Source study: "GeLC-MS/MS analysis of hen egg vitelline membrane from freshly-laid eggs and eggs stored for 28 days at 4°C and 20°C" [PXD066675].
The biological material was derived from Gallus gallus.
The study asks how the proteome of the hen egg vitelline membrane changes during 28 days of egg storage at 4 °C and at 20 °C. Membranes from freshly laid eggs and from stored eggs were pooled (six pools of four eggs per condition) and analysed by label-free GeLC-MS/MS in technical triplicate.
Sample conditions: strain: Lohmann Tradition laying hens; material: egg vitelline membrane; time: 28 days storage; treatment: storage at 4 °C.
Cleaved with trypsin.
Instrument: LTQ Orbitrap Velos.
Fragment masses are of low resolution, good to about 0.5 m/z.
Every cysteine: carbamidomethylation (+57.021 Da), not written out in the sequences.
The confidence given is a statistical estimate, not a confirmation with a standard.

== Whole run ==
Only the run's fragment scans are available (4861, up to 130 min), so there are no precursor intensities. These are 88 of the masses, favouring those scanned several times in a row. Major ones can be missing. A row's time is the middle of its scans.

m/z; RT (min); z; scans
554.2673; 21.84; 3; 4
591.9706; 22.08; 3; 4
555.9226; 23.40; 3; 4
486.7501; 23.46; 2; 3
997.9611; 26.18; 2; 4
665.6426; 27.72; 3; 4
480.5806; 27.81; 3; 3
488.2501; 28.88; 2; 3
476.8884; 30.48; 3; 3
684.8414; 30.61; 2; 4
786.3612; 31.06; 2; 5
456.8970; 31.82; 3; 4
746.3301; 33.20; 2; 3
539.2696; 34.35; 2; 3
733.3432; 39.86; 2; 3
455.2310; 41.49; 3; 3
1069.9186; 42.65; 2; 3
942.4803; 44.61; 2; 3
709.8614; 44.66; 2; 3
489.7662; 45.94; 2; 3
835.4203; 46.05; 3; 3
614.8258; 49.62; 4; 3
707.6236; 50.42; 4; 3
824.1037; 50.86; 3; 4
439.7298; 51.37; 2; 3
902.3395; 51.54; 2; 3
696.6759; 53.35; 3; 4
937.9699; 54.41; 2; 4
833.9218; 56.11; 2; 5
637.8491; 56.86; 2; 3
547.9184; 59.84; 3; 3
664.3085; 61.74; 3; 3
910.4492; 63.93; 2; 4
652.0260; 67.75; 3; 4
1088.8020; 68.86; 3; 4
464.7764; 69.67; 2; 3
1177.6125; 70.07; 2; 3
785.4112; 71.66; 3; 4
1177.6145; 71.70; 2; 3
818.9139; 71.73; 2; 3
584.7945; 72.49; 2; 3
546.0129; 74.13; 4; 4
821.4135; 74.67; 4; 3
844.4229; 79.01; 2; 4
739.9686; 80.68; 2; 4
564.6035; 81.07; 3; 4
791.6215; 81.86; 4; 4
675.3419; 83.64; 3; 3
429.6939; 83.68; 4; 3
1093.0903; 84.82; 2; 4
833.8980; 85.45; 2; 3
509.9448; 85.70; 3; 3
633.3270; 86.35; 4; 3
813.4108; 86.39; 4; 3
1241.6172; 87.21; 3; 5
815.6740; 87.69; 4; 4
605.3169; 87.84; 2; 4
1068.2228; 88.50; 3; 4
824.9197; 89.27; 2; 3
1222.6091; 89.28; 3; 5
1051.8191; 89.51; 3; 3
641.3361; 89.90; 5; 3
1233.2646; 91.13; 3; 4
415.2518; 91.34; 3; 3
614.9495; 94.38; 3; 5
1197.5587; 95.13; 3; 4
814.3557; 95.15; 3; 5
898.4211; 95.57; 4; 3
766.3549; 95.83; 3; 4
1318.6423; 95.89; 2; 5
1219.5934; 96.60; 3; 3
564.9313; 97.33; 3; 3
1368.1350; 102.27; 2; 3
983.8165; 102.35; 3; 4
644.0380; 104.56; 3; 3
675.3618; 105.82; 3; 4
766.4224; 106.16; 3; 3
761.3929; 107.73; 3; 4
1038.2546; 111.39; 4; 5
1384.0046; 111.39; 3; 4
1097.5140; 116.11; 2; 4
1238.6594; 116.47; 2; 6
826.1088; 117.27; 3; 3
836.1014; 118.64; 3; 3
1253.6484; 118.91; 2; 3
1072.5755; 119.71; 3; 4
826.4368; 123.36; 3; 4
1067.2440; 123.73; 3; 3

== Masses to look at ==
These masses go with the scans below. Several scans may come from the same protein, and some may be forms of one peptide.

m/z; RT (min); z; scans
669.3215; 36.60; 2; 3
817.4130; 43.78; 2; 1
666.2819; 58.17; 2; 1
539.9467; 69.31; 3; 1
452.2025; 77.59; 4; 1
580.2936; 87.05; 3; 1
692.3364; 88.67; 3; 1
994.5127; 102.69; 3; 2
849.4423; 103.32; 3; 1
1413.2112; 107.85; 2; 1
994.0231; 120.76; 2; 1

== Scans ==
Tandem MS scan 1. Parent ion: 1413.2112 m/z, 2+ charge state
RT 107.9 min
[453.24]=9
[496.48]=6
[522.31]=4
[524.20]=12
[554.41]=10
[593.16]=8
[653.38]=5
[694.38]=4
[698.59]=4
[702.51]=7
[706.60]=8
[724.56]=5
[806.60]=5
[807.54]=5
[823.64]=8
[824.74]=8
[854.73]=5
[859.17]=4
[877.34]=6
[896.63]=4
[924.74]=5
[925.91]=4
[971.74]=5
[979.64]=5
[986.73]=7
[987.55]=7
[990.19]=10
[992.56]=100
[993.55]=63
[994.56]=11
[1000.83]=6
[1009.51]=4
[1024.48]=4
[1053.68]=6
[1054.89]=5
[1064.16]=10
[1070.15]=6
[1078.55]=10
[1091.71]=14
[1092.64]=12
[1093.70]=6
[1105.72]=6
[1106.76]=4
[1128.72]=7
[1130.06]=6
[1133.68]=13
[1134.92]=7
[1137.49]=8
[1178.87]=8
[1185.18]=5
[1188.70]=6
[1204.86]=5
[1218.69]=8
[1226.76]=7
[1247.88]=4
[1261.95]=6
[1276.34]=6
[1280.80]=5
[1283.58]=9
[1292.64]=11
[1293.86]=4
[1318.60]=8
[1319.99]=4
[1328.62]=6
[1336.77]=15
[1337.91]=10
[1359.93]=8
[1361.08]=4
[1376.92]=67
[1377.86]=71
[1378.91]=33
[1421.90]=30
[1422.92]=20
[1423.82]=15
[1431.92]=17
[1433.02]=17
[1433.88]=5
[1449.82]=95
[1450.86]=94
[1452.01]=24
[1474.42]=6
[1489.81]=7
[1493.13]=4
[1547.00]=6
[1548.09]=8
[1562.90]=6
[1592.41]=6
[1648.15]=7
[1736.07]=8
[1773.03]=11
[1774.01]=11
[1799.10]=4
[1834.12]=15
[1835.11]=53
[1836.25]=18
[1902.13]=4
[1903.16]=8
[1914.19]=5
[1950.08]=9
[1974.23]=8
Top candidate: SRVQCVFDVSGTLPPEEASLVYFPK
Estimated confidence: 0.99
Labelled peaks: 554.41 [y4], 653.38 [y5], 702.51 [a6], 824.74 [y15++], 924.74 [y8], 992.56 [b8], 993.55 [b8 13C], 1053.68 [y9], 1091.71 [b9], 1092.64 [b9 13C], 1218.69 [b11-NH3], 1336.77 [b12], 1337.91 [b12 13C], 1376.92 [y12], 1377.86 [y12 13C], 1421.90 [a13], 1431.92 [b13-H2O], 1449.82 [b13], 1450.86 [b13 13C], 1547.00 [b14], 1648.15 [y15], 1773.03 [b16], 1774.01 [b16 13C], 1834.12 [y17], 1902.13 [b17]

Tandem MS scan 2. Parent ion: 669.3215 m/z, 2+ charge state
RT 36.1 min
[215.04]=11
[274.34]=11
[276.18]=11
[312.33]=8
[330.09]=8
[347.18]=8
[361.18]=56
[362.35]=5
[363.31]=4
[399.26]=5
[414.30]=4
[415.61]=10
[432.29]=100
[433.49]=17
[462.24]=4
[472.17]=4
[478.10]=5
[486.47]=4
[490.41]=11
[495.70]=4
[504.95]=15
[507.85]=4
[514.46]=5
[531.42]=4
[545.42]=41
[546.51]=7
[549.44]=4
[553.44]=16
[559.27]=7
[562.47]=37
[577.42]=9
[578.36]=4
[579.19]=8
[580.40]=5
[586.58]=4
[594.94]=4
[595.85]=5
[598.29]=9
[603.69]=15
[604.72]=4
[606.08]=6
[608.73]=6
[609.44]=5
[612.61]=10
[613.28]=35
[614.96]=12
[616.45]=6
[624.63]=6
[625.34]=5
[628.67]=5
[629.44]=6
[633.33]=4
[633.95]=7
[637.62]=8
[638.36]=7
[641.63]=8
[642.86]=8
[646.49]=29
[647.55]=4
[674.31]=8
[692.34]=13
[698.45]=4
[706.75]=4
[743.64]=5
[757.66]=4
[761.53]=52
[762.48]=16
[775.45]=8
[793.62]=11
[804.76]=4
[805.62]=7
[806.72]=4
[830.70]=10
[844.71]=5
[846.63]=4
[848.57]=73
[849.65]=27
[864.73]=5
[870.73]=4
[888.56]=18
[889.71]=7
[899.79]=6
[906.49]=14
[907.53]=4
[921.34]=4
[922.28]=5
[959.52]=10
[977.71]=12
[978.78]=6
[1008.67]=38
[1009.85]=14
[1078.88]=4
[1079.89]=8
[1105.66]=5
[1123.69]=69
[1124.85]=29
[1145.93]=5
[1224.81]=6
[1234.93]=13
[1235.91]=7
Top candidate: LTDCSDTIASVR
Estimated confidence: 0.99
Labelled peaks: 274.34 [y2], 312.33 [b3-H2O], 361.18 [y3], 362.35 [y3 13C], 432.29 [y4], 462.24 [a4], 490.41 [b4], 504.95 [y9++], 545.42 [y5], 546.51 [y5 13C], 553.44 [y10-H2O++], 559.27 [b5-H2O], 562.47 [y10++], 577.42 [b5], 578.36 [b5 13C], 629.44 [y6-NH3], 646.49 [y6], 647.55 [y6 13C], 674.31 [b6-H2O], 692.34 [b6], 761.53 [y7], 762.48 [y7 13C], 775.45 [b7-H2O], 848.57 [y8], 849.65 [y8 13C], 888.56 [b8-H2O], 889.71 [b8-H2O 13C], 906.49 [b8], 907.53 [b8 13C], 959.52 [b9-H2O], 1008.67 [y9], 1009.85 [y9 13C], 1105.66 [y10-H2O], 1123.69 [y10], 1124.85 [y10 13C]

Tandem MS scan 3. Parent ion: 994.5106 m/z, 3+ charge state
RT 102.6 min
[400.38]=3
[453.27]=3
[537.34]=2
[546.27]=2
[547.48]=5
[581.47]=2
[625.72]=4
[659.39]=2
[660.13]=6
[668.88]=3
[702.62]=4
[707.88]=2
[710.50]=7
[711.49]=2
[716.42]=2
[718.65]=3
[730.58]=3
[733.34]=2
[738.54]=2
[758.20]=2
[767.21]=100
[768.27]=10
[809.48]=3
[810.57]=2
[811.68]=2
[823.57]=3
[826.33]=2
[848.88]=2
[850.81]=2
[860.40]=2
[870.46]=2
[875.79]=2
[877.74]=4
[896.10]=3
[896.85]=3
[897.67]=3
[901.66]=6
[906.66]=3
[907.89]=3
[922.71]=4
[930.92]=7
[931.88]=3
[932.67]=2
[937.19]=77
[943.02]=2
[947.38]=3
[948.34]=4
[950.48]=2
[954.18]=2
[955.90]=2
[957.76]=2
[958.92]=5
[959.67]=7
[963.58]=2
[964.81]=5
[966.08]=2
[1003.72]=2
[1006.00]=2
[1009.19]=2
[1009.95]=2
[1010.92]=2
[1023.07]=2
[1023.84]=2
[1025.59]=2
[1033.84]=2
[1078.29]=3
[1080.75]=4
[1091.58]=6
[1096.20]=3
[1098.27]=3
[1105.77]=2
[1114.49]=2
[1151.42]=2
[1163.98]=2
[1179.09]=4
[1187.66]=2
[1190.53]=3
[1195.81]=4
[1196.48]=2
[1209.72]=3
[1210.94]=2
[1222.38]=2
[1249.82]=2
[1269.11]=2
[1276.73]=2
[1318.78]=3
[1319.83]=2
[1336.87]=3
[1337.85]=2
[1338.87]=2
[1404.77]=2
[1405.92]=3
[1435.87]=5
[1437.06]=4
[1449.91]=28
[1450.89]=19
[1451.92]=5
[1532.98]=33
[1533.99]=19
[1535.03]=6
Compared with scan 1, the neutral mass is about 156.10 Da heavier. Shared peaks include that scan's b9, b12 and b13. Shifted by that mass: scan 1's y4 to 710.50 (y5 here), y8 to 1080.75 (y9 here), y12 to 1532.98 (y13 here).
Top candidate: SRVQCVFDVSGTLPPEEASLVYFPKR
Estimated confidence: 0.99
Labelled peaks: 400.38 [y3], 547.48 [y4], 710.50 [y5], 711.49 [y5 13C], 730.58 [b6], 767.21 [y13++], 823.57 [y14++], 922.71 [y7], 1080.75 [y9], 1091.58 [b9], 1318.78 [b12-H2O], 1319.83 [b12-H2O 13C], 1336.87 [b12], 1337.85 [b12 13C], 1338.87 [y11], 1435.87 [y12], 1437.06 [y12 13C], 1449.91 [b13], 1450.89 [b13 13C], 1532.98 [y13], 1533.99 [y13 13C]

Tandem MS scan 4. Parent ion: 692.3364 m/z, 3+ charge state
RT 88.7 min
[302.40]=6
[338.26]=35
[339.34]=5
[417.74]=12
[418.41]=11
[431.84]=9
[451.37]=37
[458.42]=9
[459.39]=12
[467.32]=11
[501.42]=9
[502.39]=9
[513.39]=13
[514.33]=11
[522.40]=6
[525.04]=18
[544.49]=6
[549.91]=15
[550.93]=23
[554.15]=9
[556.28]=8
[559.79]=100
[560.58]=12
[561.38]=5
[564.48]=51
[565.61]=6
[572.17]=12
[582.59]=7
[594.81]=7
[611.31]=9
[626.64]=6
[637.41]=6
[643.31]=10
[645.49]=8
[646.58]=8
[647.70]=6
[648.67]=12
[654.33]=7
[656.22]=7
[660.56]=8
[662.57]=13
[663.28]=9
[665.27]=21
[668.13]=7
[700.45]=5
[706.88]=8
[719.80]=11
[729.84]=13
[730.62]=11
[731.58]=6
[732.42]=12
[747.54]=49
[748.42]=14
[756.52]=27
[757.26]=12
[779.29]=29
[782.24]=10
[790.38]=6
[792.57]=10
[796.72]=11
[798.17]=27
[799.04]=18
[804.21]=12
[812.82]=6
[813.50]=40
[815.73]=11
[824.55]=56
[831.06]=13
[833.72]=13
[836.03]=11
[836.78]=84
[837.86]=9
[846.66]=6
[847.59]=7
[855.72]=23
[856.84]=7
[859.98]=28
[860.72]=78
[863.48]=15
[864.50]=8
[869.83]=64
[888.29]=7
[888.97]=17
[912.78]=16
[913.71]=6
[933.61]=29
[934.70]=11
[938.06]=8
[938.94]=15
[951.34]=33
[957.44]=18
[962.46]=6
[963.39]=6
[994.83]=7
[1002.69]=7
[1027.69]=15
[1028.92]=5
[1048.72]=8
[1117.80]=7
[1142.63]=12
Top candidate: ERQVYAWDDGYQIIYR
Estimated confidence: 0.99
Labelled peaks: 338.26 [y2], 451.37 [y3], 467.32 [b7++], 513.39 [b4], 525.04 [b8++], 564.48 [y4], 565.61 [y4 13C], 572.17 [y9++], 582.59 [b9++], 665.27 [y10++], 700.45 [y11++], 747.54 [b6], 748.42 [b6 13C], 756.52 [b12++], 782.24 [y12++], 855.72 [y6], 856.84 [y6 13C], 860.72 [b14-H2O++], 869.83 [b14++], 933.61 [b7], 934.70 [b7 13C], 951.34 [b15++], 1027.69 [y8], 1142.63 [y9]

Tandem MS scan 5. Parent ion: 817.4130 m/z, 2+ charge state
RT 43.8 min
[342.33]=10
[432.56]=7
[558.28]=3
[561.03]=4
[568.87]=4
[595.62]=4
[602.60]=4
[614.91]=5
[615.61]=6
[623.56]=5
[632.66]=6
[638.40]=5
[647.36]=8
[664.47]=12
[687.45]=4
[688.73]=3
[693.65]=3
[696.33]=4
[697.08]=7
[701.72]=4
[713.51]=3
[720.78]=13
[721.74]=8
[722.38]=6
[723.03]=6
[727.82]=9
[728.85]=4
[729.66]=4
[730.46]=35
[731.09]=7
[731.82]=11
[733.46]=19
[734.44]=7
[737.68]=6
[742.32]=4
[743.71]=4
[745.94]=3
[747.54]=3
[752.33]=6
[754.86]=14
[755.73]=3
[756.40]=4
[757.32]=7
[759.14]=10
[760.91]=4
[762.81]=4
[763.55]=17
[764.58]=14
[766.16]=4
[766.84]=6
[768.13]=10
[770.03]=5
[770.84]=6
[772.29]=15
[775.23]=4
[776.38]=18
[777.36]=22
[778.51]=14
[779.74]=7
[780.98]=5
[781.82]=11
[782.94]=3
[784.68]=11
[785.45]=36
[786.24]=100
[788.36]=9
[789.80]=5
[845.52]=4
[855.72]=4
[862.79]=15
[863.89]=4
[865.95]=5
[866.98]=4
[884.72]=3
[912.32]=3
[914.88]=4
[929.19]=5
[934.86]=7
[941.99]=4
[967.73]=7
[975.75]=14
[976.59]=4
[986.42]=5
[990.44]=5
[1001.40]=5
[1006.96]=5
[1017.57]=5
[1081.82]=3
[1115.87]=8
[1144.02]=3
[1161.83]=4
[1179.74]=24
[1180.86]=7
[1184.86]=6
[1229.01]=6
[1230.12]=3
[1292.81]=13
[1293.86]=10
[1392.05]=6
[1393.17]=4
Top candidate: NQVLGM[Oxidation]LETAEKER
Estimated confidence: 0.99
Labelled peaks: 342.33 [b3], 632.66 [y5], 730.46 [b13++], 733.46 [y6], 734.44 [y6 13C], 772.29 [b7], 845.52 [y7-NH3], 862.79 [y7], 863.89 [y7 13C], 975.75 [y8], 976.59 [y8 13C], 1179.74 [y10], 1180.86 [y10 13C], 1292.81 [y11], 1293.86 [y11 13C]

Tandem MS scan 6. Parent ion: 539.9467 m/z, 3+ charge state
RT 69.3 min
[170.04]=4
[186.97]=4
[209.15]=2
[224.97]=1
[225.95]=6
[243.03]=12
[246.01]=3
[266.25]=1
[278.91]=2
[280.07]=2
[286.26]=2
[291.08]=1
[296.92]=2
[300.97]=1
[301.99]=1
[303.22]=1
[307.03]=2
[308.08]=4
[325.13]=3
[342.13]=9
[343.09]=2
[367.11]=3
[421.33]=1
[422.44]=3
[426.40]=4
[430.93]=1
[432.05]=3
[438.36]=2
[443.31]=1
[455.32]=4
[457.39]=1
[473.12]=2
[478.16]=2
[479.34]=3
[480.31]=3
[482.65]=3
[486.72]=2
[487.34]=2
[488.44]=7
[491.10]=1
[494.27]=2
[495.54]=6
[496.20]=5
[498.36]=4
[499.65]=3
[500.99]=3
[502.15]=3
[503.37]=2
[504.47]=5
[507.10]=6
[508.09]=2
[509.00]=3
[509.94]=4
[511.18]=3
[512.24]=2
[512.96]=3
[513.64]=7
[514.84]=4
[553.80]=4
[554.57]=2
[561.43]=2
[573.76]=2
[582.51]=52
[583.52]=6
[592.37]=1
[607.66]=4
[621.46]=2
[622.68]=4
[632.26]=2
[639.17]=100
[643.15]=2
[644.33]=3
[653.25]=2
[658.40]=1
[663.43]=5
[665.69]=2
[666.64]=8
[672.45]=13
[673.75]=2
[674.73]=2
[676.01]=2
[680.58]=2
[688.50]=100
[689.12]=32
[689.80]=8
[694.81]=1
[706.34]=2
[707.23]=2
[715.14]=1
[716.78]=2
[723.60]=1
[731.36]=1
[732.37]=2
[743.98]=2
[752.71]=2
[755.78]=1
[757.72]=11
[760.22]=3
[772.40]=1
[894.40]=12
Top candidate: NQVLGMLETAEKER
Estimated confidence: 0.99
Labelled peaks: 243.03 [b2], 342.13 [b3], 455.32 [b4], 553.80 [y9++], 582.51 [y10++], 632.26 [y5], 639.17 [y11++], 643.15 [b6], 688.50 [y12++]

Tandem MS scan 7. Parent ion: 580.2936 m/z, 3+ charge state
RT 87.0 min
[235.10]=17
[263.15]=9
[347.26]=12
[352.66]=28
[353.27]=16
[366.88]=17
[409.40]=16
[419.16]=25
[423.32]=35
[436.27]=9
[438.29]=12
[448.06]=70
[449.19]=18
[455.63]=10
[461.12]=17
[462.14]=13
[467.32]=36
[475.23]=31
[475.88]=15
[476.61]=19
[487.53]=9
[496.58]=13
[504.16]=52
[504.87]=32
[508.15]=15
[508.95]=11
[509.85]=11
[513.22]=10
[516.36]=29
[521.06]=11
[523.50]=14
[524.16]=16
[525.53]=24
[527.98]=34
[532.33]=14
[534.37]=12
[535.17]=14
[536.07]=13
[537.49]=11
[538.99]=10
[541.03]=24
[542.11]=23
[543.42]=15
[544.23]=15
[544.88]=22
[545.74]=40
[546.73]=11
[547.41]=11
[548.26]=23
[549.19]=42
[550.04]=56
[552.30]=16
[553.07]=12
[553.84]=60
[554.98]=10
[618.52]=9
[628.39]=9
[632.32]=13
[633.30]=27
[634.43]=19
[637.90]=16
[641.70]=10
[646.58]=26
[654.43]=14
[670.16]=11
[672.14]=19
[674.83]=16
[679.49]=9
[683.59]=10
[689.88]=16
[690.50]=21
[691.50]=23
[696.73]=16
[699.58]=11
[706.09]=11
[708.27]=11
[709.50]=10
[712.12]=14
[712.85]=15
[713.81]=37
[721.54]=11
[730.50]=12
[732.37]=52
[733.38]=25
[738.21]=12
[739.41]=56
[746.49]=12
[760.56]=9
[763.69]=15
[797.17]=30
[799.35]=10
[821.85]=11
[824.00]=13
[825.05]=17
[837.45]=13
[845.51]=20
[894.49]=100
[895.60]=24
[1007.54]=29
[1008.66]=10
Top candidate: DFKNQVLGM[Oxidation]LETAEK
Estimated confidence: 0.99
Labelled peaks: 235.10 [a2], 263.15 [b2], 347.26 [y3], 366.88 [b6++], 419.16 [y7++], 423.32 [b7++], 448.06 [y8++ or y4], 504.16 [y9++], 525.53 [b9++], 553.84 [y10++], 633.30 [b5], 646.58 [b11++], 674.83 [y12++], 732.37 [b6 or b13++], 797.17 [b14++], 837.45 [y7], 845.51 [b7], 894.49 [y8], 895.60 [y8 13C], 1007.54 [y9], 1008.66 [y9 13C]

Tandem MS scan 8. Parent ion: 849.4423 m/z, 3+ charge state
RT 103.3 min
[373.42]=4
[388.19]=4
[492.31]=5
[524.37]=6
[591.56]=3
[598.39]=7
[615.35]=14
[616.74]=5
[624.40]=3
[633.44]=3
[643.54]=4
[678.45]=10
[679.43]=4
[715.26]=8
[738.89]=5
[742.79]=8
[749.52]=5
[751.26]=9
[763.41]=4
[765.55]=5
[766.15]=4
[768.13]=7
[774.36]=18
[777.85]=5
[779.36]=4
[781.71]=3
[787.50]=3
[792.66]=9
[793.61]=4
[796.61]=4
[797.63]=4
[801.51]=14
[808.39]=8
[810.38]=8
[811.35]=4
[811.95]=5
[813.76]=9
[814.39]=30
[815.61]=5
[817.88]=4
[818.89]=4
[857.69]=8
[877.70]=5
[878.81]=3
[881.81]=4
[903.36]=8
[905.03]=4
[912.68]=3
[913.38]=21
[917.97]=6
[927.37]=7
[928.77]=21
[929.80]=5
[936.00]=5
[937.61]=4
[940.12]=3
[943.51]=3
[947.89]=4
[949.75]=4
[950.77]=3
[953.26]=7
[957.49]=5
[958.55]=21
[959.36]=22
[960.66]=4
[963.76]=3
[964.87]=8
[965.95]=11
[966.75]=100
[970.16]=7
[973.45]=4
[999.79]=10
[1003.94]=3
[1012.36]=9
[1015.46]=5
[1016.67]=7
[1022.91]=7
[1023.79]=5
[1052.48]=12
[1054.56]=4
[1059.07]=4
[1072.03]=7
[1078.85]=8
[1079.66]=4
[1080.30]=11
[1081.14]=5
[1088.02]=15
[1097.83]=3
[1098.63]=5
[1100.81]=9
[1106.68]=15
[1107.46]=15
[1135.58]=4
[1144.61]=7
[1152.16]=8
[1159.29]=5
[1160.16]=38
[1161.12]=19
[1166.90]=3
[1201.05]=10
Top candidate: VIVESHFDPATSYTAADVQAALLK
Estimated confidence: 0.99
Labelled peaks: 373.42 [y3], 643.54 [y6], 715.26 [b13-H2O++], 774.36 [b14++], 810.38 [b15++ or y16++], 857.69 [y8], 903.36 [b17++], 928.77 [y9], 929.80 [y9 13C], 999.79 [y10], 1052.48 [b20++], 1088.02 [b21++], 1100.81 [y11], 1201.05 [b23++]

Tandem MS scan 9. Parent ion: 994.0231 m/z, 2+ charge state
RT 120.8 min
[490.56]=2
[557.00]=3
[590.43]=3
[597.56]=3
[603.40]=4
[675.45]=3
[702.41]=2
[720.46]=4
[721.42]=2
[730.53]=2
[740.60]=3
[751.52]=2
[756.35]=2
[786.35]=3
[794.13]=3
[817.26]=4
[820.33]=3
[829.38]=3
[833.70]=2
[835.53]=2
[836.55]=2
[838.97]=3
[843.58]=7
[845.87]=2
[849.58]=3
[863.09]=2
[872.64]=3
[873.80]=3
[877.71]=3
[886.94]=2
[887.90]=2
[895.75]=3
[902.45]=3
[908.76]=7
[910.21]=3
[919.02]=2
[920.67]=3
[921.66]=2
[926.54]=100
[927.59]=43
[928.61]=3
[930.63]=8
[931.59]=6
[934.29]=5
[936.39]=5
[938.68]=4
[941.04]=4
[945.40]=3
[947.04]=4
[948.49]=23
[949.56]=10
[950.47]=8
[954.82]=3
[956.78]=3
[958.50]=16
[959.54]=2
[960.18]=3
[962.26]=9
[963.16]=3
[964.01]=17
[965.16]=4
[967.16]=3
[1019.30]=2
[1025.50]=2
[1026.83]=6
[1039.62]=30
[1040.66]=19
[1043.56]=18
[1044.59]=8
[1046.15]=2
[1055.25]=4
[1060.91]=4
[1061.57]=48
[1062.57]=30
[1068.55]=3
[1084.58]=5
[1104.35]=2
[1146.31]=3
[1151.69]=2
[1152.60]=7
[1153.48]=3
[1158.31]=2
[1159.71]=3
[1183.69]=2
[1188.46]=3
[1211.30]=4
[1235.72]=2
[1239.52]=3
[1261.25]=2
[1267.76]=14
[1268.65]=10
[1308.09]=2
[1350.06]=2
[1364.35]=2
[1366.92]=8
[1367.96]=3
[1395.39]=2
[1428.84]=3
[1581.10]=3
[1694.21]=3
Top candidate: SSFAEVVDLLPGTTYLFK
Estimated confidence: 0.99
Labelled peaks: 603.40 [b6-H2O], 702.41 [b7-H2O], 720.46 [b7], 721.42 [b7 13C], 829.38 [y7], 835.53 [b8], 926.54 [y8], 927.59 [y8 13C], 930.63 [b9-H2O], 931.59 [b9-H2O 13C], 948.49 [b9], 949.56 [b9 13C], 1039.62 [y9], 1040.66 [y9 13C], 1043.56 [b10-H2O], 1044.59 [b10-H2O 13C], 1061.57 [b10], 1062.57 [b10 13C], 1152.60 [y10], 1153.48 [y10 13C], 1267.76 [y11], 1268.65 [y11 13C], 1366.92 [y12], 1367.96 [y12 13C]

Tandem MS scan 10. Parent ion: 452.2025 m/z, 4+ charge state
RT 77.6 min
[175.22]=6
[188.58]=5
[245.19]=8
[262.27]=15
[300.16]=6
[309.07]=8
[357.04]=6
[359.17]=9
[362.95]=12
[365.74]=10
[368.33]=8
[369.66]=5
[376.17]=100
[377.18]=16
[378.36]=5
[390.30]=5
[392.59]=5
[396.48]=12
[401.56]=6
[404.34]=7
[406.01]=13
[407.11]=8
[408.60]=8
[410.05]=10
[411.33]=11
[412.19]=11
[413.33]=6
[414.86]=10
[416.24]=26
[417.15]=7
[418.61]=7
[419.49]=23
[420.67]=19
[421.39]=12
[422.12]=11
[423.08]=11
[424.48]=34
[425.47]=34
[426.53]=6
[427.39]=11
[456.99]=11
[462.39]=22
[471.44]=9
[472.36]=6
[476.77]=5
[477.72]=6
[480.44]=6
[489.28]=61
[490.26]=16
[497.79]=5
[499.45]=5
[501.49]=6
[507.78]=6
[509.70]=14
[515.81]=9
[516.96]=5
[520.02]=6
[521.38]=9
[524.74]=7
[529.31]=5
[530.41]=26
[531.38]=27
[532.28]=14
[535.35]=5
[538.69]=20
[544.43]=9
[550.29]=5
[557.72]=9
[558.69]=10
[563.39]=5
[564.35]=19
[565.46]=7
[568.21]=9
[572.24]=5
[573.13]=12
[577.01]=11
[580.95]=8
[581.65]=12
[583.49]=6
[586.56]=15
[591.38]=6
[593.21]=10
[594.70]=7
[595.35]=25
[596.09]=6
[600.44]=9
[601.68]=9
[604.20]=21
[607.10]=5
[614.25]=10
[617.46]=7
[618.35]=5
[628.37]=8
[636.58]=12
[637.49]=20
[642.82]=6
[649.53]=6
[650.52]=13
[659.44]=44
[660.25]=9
Top candidate: not identified

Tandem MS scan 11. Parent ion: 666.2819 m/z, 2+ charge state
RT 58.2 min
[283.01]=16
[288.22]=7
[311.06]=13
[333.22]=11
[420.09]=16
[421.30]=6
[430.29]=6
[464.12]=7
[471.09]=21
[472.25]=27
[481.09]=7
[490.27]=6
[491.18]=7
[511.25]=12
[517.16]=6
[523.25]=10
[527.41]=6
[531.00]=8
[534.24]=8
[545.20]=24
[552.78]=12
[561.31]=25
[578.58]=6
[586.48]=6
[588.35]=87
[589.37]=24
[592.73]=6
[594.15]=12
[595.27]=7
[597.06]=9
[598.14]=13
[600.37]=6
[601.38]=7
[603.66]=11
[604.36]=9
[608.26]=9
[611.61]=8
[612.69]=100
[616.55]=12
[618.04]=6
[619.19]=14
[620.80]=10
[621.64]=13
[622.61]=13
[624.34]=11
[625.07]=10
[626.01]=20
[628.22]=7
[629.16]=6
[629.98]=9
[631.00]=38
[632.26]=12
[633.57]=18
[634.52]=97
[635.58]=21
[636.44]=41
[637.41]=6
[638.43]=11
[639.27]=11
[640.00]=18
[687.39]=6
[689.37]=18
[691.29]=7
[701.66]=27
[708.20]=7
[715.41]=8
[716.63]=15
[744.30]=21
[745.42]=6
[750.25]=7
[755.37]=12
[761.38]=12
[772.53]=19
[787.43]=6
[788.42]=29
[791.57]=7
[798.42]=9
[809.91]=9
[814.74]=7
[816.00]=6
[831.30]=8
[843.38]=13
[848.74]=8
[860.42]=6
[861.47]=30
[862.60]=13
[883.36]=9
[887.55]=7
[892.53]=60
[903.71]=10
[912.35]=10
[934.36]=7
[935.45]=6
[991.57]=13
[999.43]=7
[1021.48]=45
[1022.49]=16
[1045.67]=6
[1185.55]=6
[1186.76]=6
Top candidate: M[Oxidation]YCCLPASWK
Estimated confidence: 0.99
Labelled peaks: 311.06 [b2], 333.22 [y2], 471.09 [b3], 491.18 [y4], 511.25 [y8++], 588.35 [y5], 589.37 [y5 13C], 631.00 [b4], 744.30 [b5], 745.42 [b5 13C], 861.47 [y7], 862.60 [y7 13C], 912.35 [b7], 999.43 [b8], 1021.48 [y8], 1022.49 [y8 13C], 1185.55 [b9]

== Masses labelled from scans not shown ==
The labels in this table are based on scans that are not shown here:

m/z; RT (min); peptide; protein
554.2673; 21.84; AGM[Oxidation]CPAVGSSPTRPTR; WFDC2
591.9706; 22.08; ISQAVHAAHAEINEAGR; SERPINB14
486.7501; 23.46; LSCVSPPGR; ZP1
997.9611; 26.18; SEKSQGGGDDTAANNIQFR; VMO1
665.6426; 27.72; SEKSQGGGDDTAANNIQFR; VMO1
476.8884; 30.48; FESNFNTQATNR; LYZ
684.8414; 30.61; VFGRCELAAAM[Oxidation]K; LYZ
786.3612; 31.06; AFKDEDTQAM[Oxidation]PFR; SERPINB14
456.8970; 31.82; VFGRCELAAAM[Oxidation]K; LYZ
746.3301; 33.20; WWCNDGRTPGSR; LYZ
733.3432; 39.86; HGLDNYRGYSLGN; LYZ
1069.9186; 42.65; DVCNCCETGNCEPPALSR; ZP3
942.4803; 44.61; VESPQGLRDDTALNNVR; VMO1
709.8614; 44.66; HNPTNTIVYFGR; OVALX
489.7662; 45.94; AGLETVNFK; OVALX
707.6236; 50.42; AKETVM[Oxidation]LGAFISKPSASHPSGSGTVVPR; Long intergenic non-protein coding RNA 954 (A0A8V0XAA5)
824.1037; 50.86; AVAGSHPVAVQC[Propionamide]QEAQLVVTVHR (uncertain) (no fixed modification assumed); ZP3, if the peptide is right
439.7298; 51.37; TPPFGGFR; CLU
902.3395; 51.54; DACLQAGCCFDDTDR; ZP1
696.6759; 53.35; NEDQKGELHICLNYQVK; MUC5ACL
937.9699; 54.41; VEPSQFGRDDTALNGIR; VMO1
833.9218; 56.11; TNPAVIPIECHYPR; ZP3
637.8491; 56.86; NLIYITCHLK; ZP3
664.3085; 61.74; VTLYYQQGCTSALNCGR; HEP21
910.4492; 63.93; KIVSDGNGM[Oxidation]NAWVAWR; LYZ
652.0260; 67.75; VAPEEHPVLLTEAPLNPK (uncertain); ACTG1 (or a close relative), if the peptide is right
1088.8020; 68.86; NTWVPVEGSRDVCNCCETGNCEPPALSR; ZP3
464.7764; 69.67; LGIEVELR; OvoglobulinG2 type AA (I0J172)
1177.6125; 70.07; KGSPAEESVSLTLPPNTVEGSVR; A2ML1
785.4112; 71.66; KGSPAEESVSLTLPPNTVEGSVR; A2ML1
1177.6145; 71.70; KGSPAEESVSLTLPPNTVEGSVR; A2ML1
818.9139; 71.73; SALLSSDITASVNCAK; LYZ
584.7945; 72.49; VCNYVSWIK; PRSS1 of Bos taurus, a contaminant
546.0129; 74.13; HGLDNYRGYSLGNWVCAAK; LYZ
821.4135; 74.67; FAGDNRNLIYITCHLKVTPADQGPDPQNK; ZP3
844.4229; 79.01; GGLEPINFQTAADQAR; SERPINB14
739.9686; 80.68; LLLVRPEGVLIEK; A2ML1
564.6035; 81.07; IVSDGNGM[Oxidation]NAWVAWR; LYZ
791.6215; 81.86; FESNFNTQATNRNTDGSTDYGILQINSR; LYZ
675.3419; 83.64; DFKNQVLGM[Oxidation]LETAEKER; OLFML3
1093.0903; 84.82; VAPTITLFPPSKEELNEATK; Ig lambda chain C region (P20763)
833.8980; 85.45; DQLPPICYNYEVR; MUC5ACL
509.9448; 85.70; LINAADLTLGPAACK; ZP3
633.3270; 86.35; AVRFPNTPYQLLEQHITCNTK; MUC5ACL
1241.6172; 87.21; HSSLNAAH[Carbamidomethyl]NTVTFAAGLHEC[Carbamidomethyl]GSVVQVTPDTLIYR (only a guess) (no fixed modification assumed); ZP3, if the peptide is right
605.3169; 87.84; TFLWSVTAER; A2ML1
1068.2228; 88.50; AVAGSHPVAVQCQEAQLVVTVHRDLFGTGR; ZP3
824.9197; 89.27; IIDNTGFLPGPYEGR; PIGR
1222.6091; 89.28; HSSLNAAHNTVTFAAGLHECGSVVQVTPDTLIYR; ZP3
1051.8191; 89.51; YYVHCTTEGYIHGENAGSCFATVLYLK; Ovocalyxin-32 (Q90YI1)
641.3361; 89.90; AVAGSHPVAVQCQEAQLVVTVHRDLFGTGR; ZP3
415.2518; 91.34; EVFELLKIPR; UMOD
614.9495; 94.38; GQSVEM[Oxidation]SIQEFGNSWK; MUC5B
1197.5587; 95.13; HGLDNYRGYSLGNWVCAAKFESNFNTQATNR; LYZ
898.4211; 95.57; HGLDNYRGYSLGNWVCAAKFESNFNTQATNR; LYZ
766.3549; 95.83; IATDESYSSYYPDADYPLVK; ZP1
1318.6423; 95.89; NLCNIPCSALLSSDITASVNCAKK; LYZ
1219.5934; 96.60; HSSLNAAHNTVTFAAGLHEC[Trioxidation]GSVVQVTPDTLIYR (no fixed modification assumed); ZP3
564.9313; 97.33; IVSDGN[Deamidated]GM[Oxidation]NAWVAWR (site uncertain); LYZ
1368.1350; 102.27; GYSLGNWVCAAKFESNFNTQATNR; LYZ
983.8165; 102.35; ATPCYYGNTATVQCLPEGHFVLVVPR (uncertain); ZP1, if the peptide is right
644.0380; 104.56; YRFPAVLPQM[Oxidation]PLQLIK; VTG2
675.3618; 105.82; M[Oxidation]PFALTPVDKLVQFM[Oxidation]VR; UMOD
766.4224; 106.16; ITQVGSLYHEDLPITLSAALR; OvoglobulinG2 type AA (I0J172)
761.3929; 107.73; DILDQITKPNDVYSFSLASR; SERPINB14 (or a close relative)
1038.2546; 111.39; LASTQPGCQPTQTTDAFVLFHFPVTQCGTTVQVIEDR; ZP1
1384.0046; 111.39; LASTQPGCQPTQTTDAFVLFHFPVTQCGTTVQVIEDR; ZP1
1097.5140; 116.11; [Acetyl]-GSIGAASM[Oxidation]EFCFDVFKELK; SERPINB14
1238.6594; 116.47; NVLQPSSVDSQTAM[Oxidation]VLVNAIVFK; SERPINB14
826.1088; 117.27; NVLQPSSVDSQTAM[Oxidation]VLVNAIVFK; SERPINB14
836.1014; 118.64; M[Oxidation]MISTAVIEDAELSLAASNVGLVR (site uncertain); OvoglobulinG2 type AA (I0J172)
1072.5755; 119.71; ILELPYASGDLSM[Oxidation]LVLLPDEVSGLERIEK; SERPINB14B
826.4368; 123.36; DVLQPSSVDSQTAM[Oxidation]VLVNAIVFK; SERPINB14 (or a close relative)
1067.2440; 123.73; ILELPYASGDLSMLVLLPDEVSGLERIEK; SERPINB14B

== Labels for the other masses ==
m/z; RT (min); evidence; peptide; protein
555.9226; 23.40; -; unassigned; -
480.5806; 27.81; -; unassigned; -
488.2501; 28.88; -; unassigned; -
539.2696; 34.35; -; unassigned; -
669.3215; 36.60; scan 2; LTDCSDTIASVR; OLFML3
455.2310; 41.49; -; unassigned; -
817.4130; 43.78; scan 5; NQVLGM[Oxidation]LETAEKER; OLFML3
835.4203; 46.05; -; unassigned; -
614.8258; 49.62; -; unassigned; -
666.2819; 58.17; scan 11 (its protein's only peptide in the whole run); M[Oxidation]YCCLPASWK; OvoDA1-2 (rests on one peptide)
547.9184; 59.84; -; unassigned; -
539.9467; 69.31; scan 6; NQVLGMLETAEKER; OLFML3
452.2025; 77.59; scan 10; unassigned; -
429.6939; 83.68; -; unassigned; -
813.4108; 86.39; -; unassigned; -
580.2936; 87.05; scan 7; DFKNQVLGM[Oxidation]LETAEK; OLFML3
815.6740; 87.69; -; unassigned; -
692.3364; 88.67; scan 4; ERQVYAWDDGYQIIYR; OLFML3
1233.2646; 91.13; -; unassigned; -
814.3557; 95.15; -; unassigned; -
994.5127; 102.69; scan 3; SRVQCVFDVSGTLPPEEASLVYFPKR; OLFML3
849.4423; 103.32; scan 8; VIVESHFDPATSYTAADVQAALLK; a variant or close relative of AGRN
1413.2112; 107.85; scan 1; SRVQCVFDVSGTLPPEEASLVYFPK; OLFML3
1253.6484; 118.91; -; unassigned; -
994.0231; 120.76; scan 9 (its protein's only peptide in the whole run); SSFAEVVDLLPGTTYLFK; FN1 (rests on one peptide)

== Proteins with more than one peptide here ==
- Scans 1, 2, 3, 4, 5, 6 and 7: 6 peptides of Olfactomedin-like protein 3 (OLFML3, Q25C36). These scans cover residues 55-71, 130-141, 330-355 and 368-383 of its 392 residues.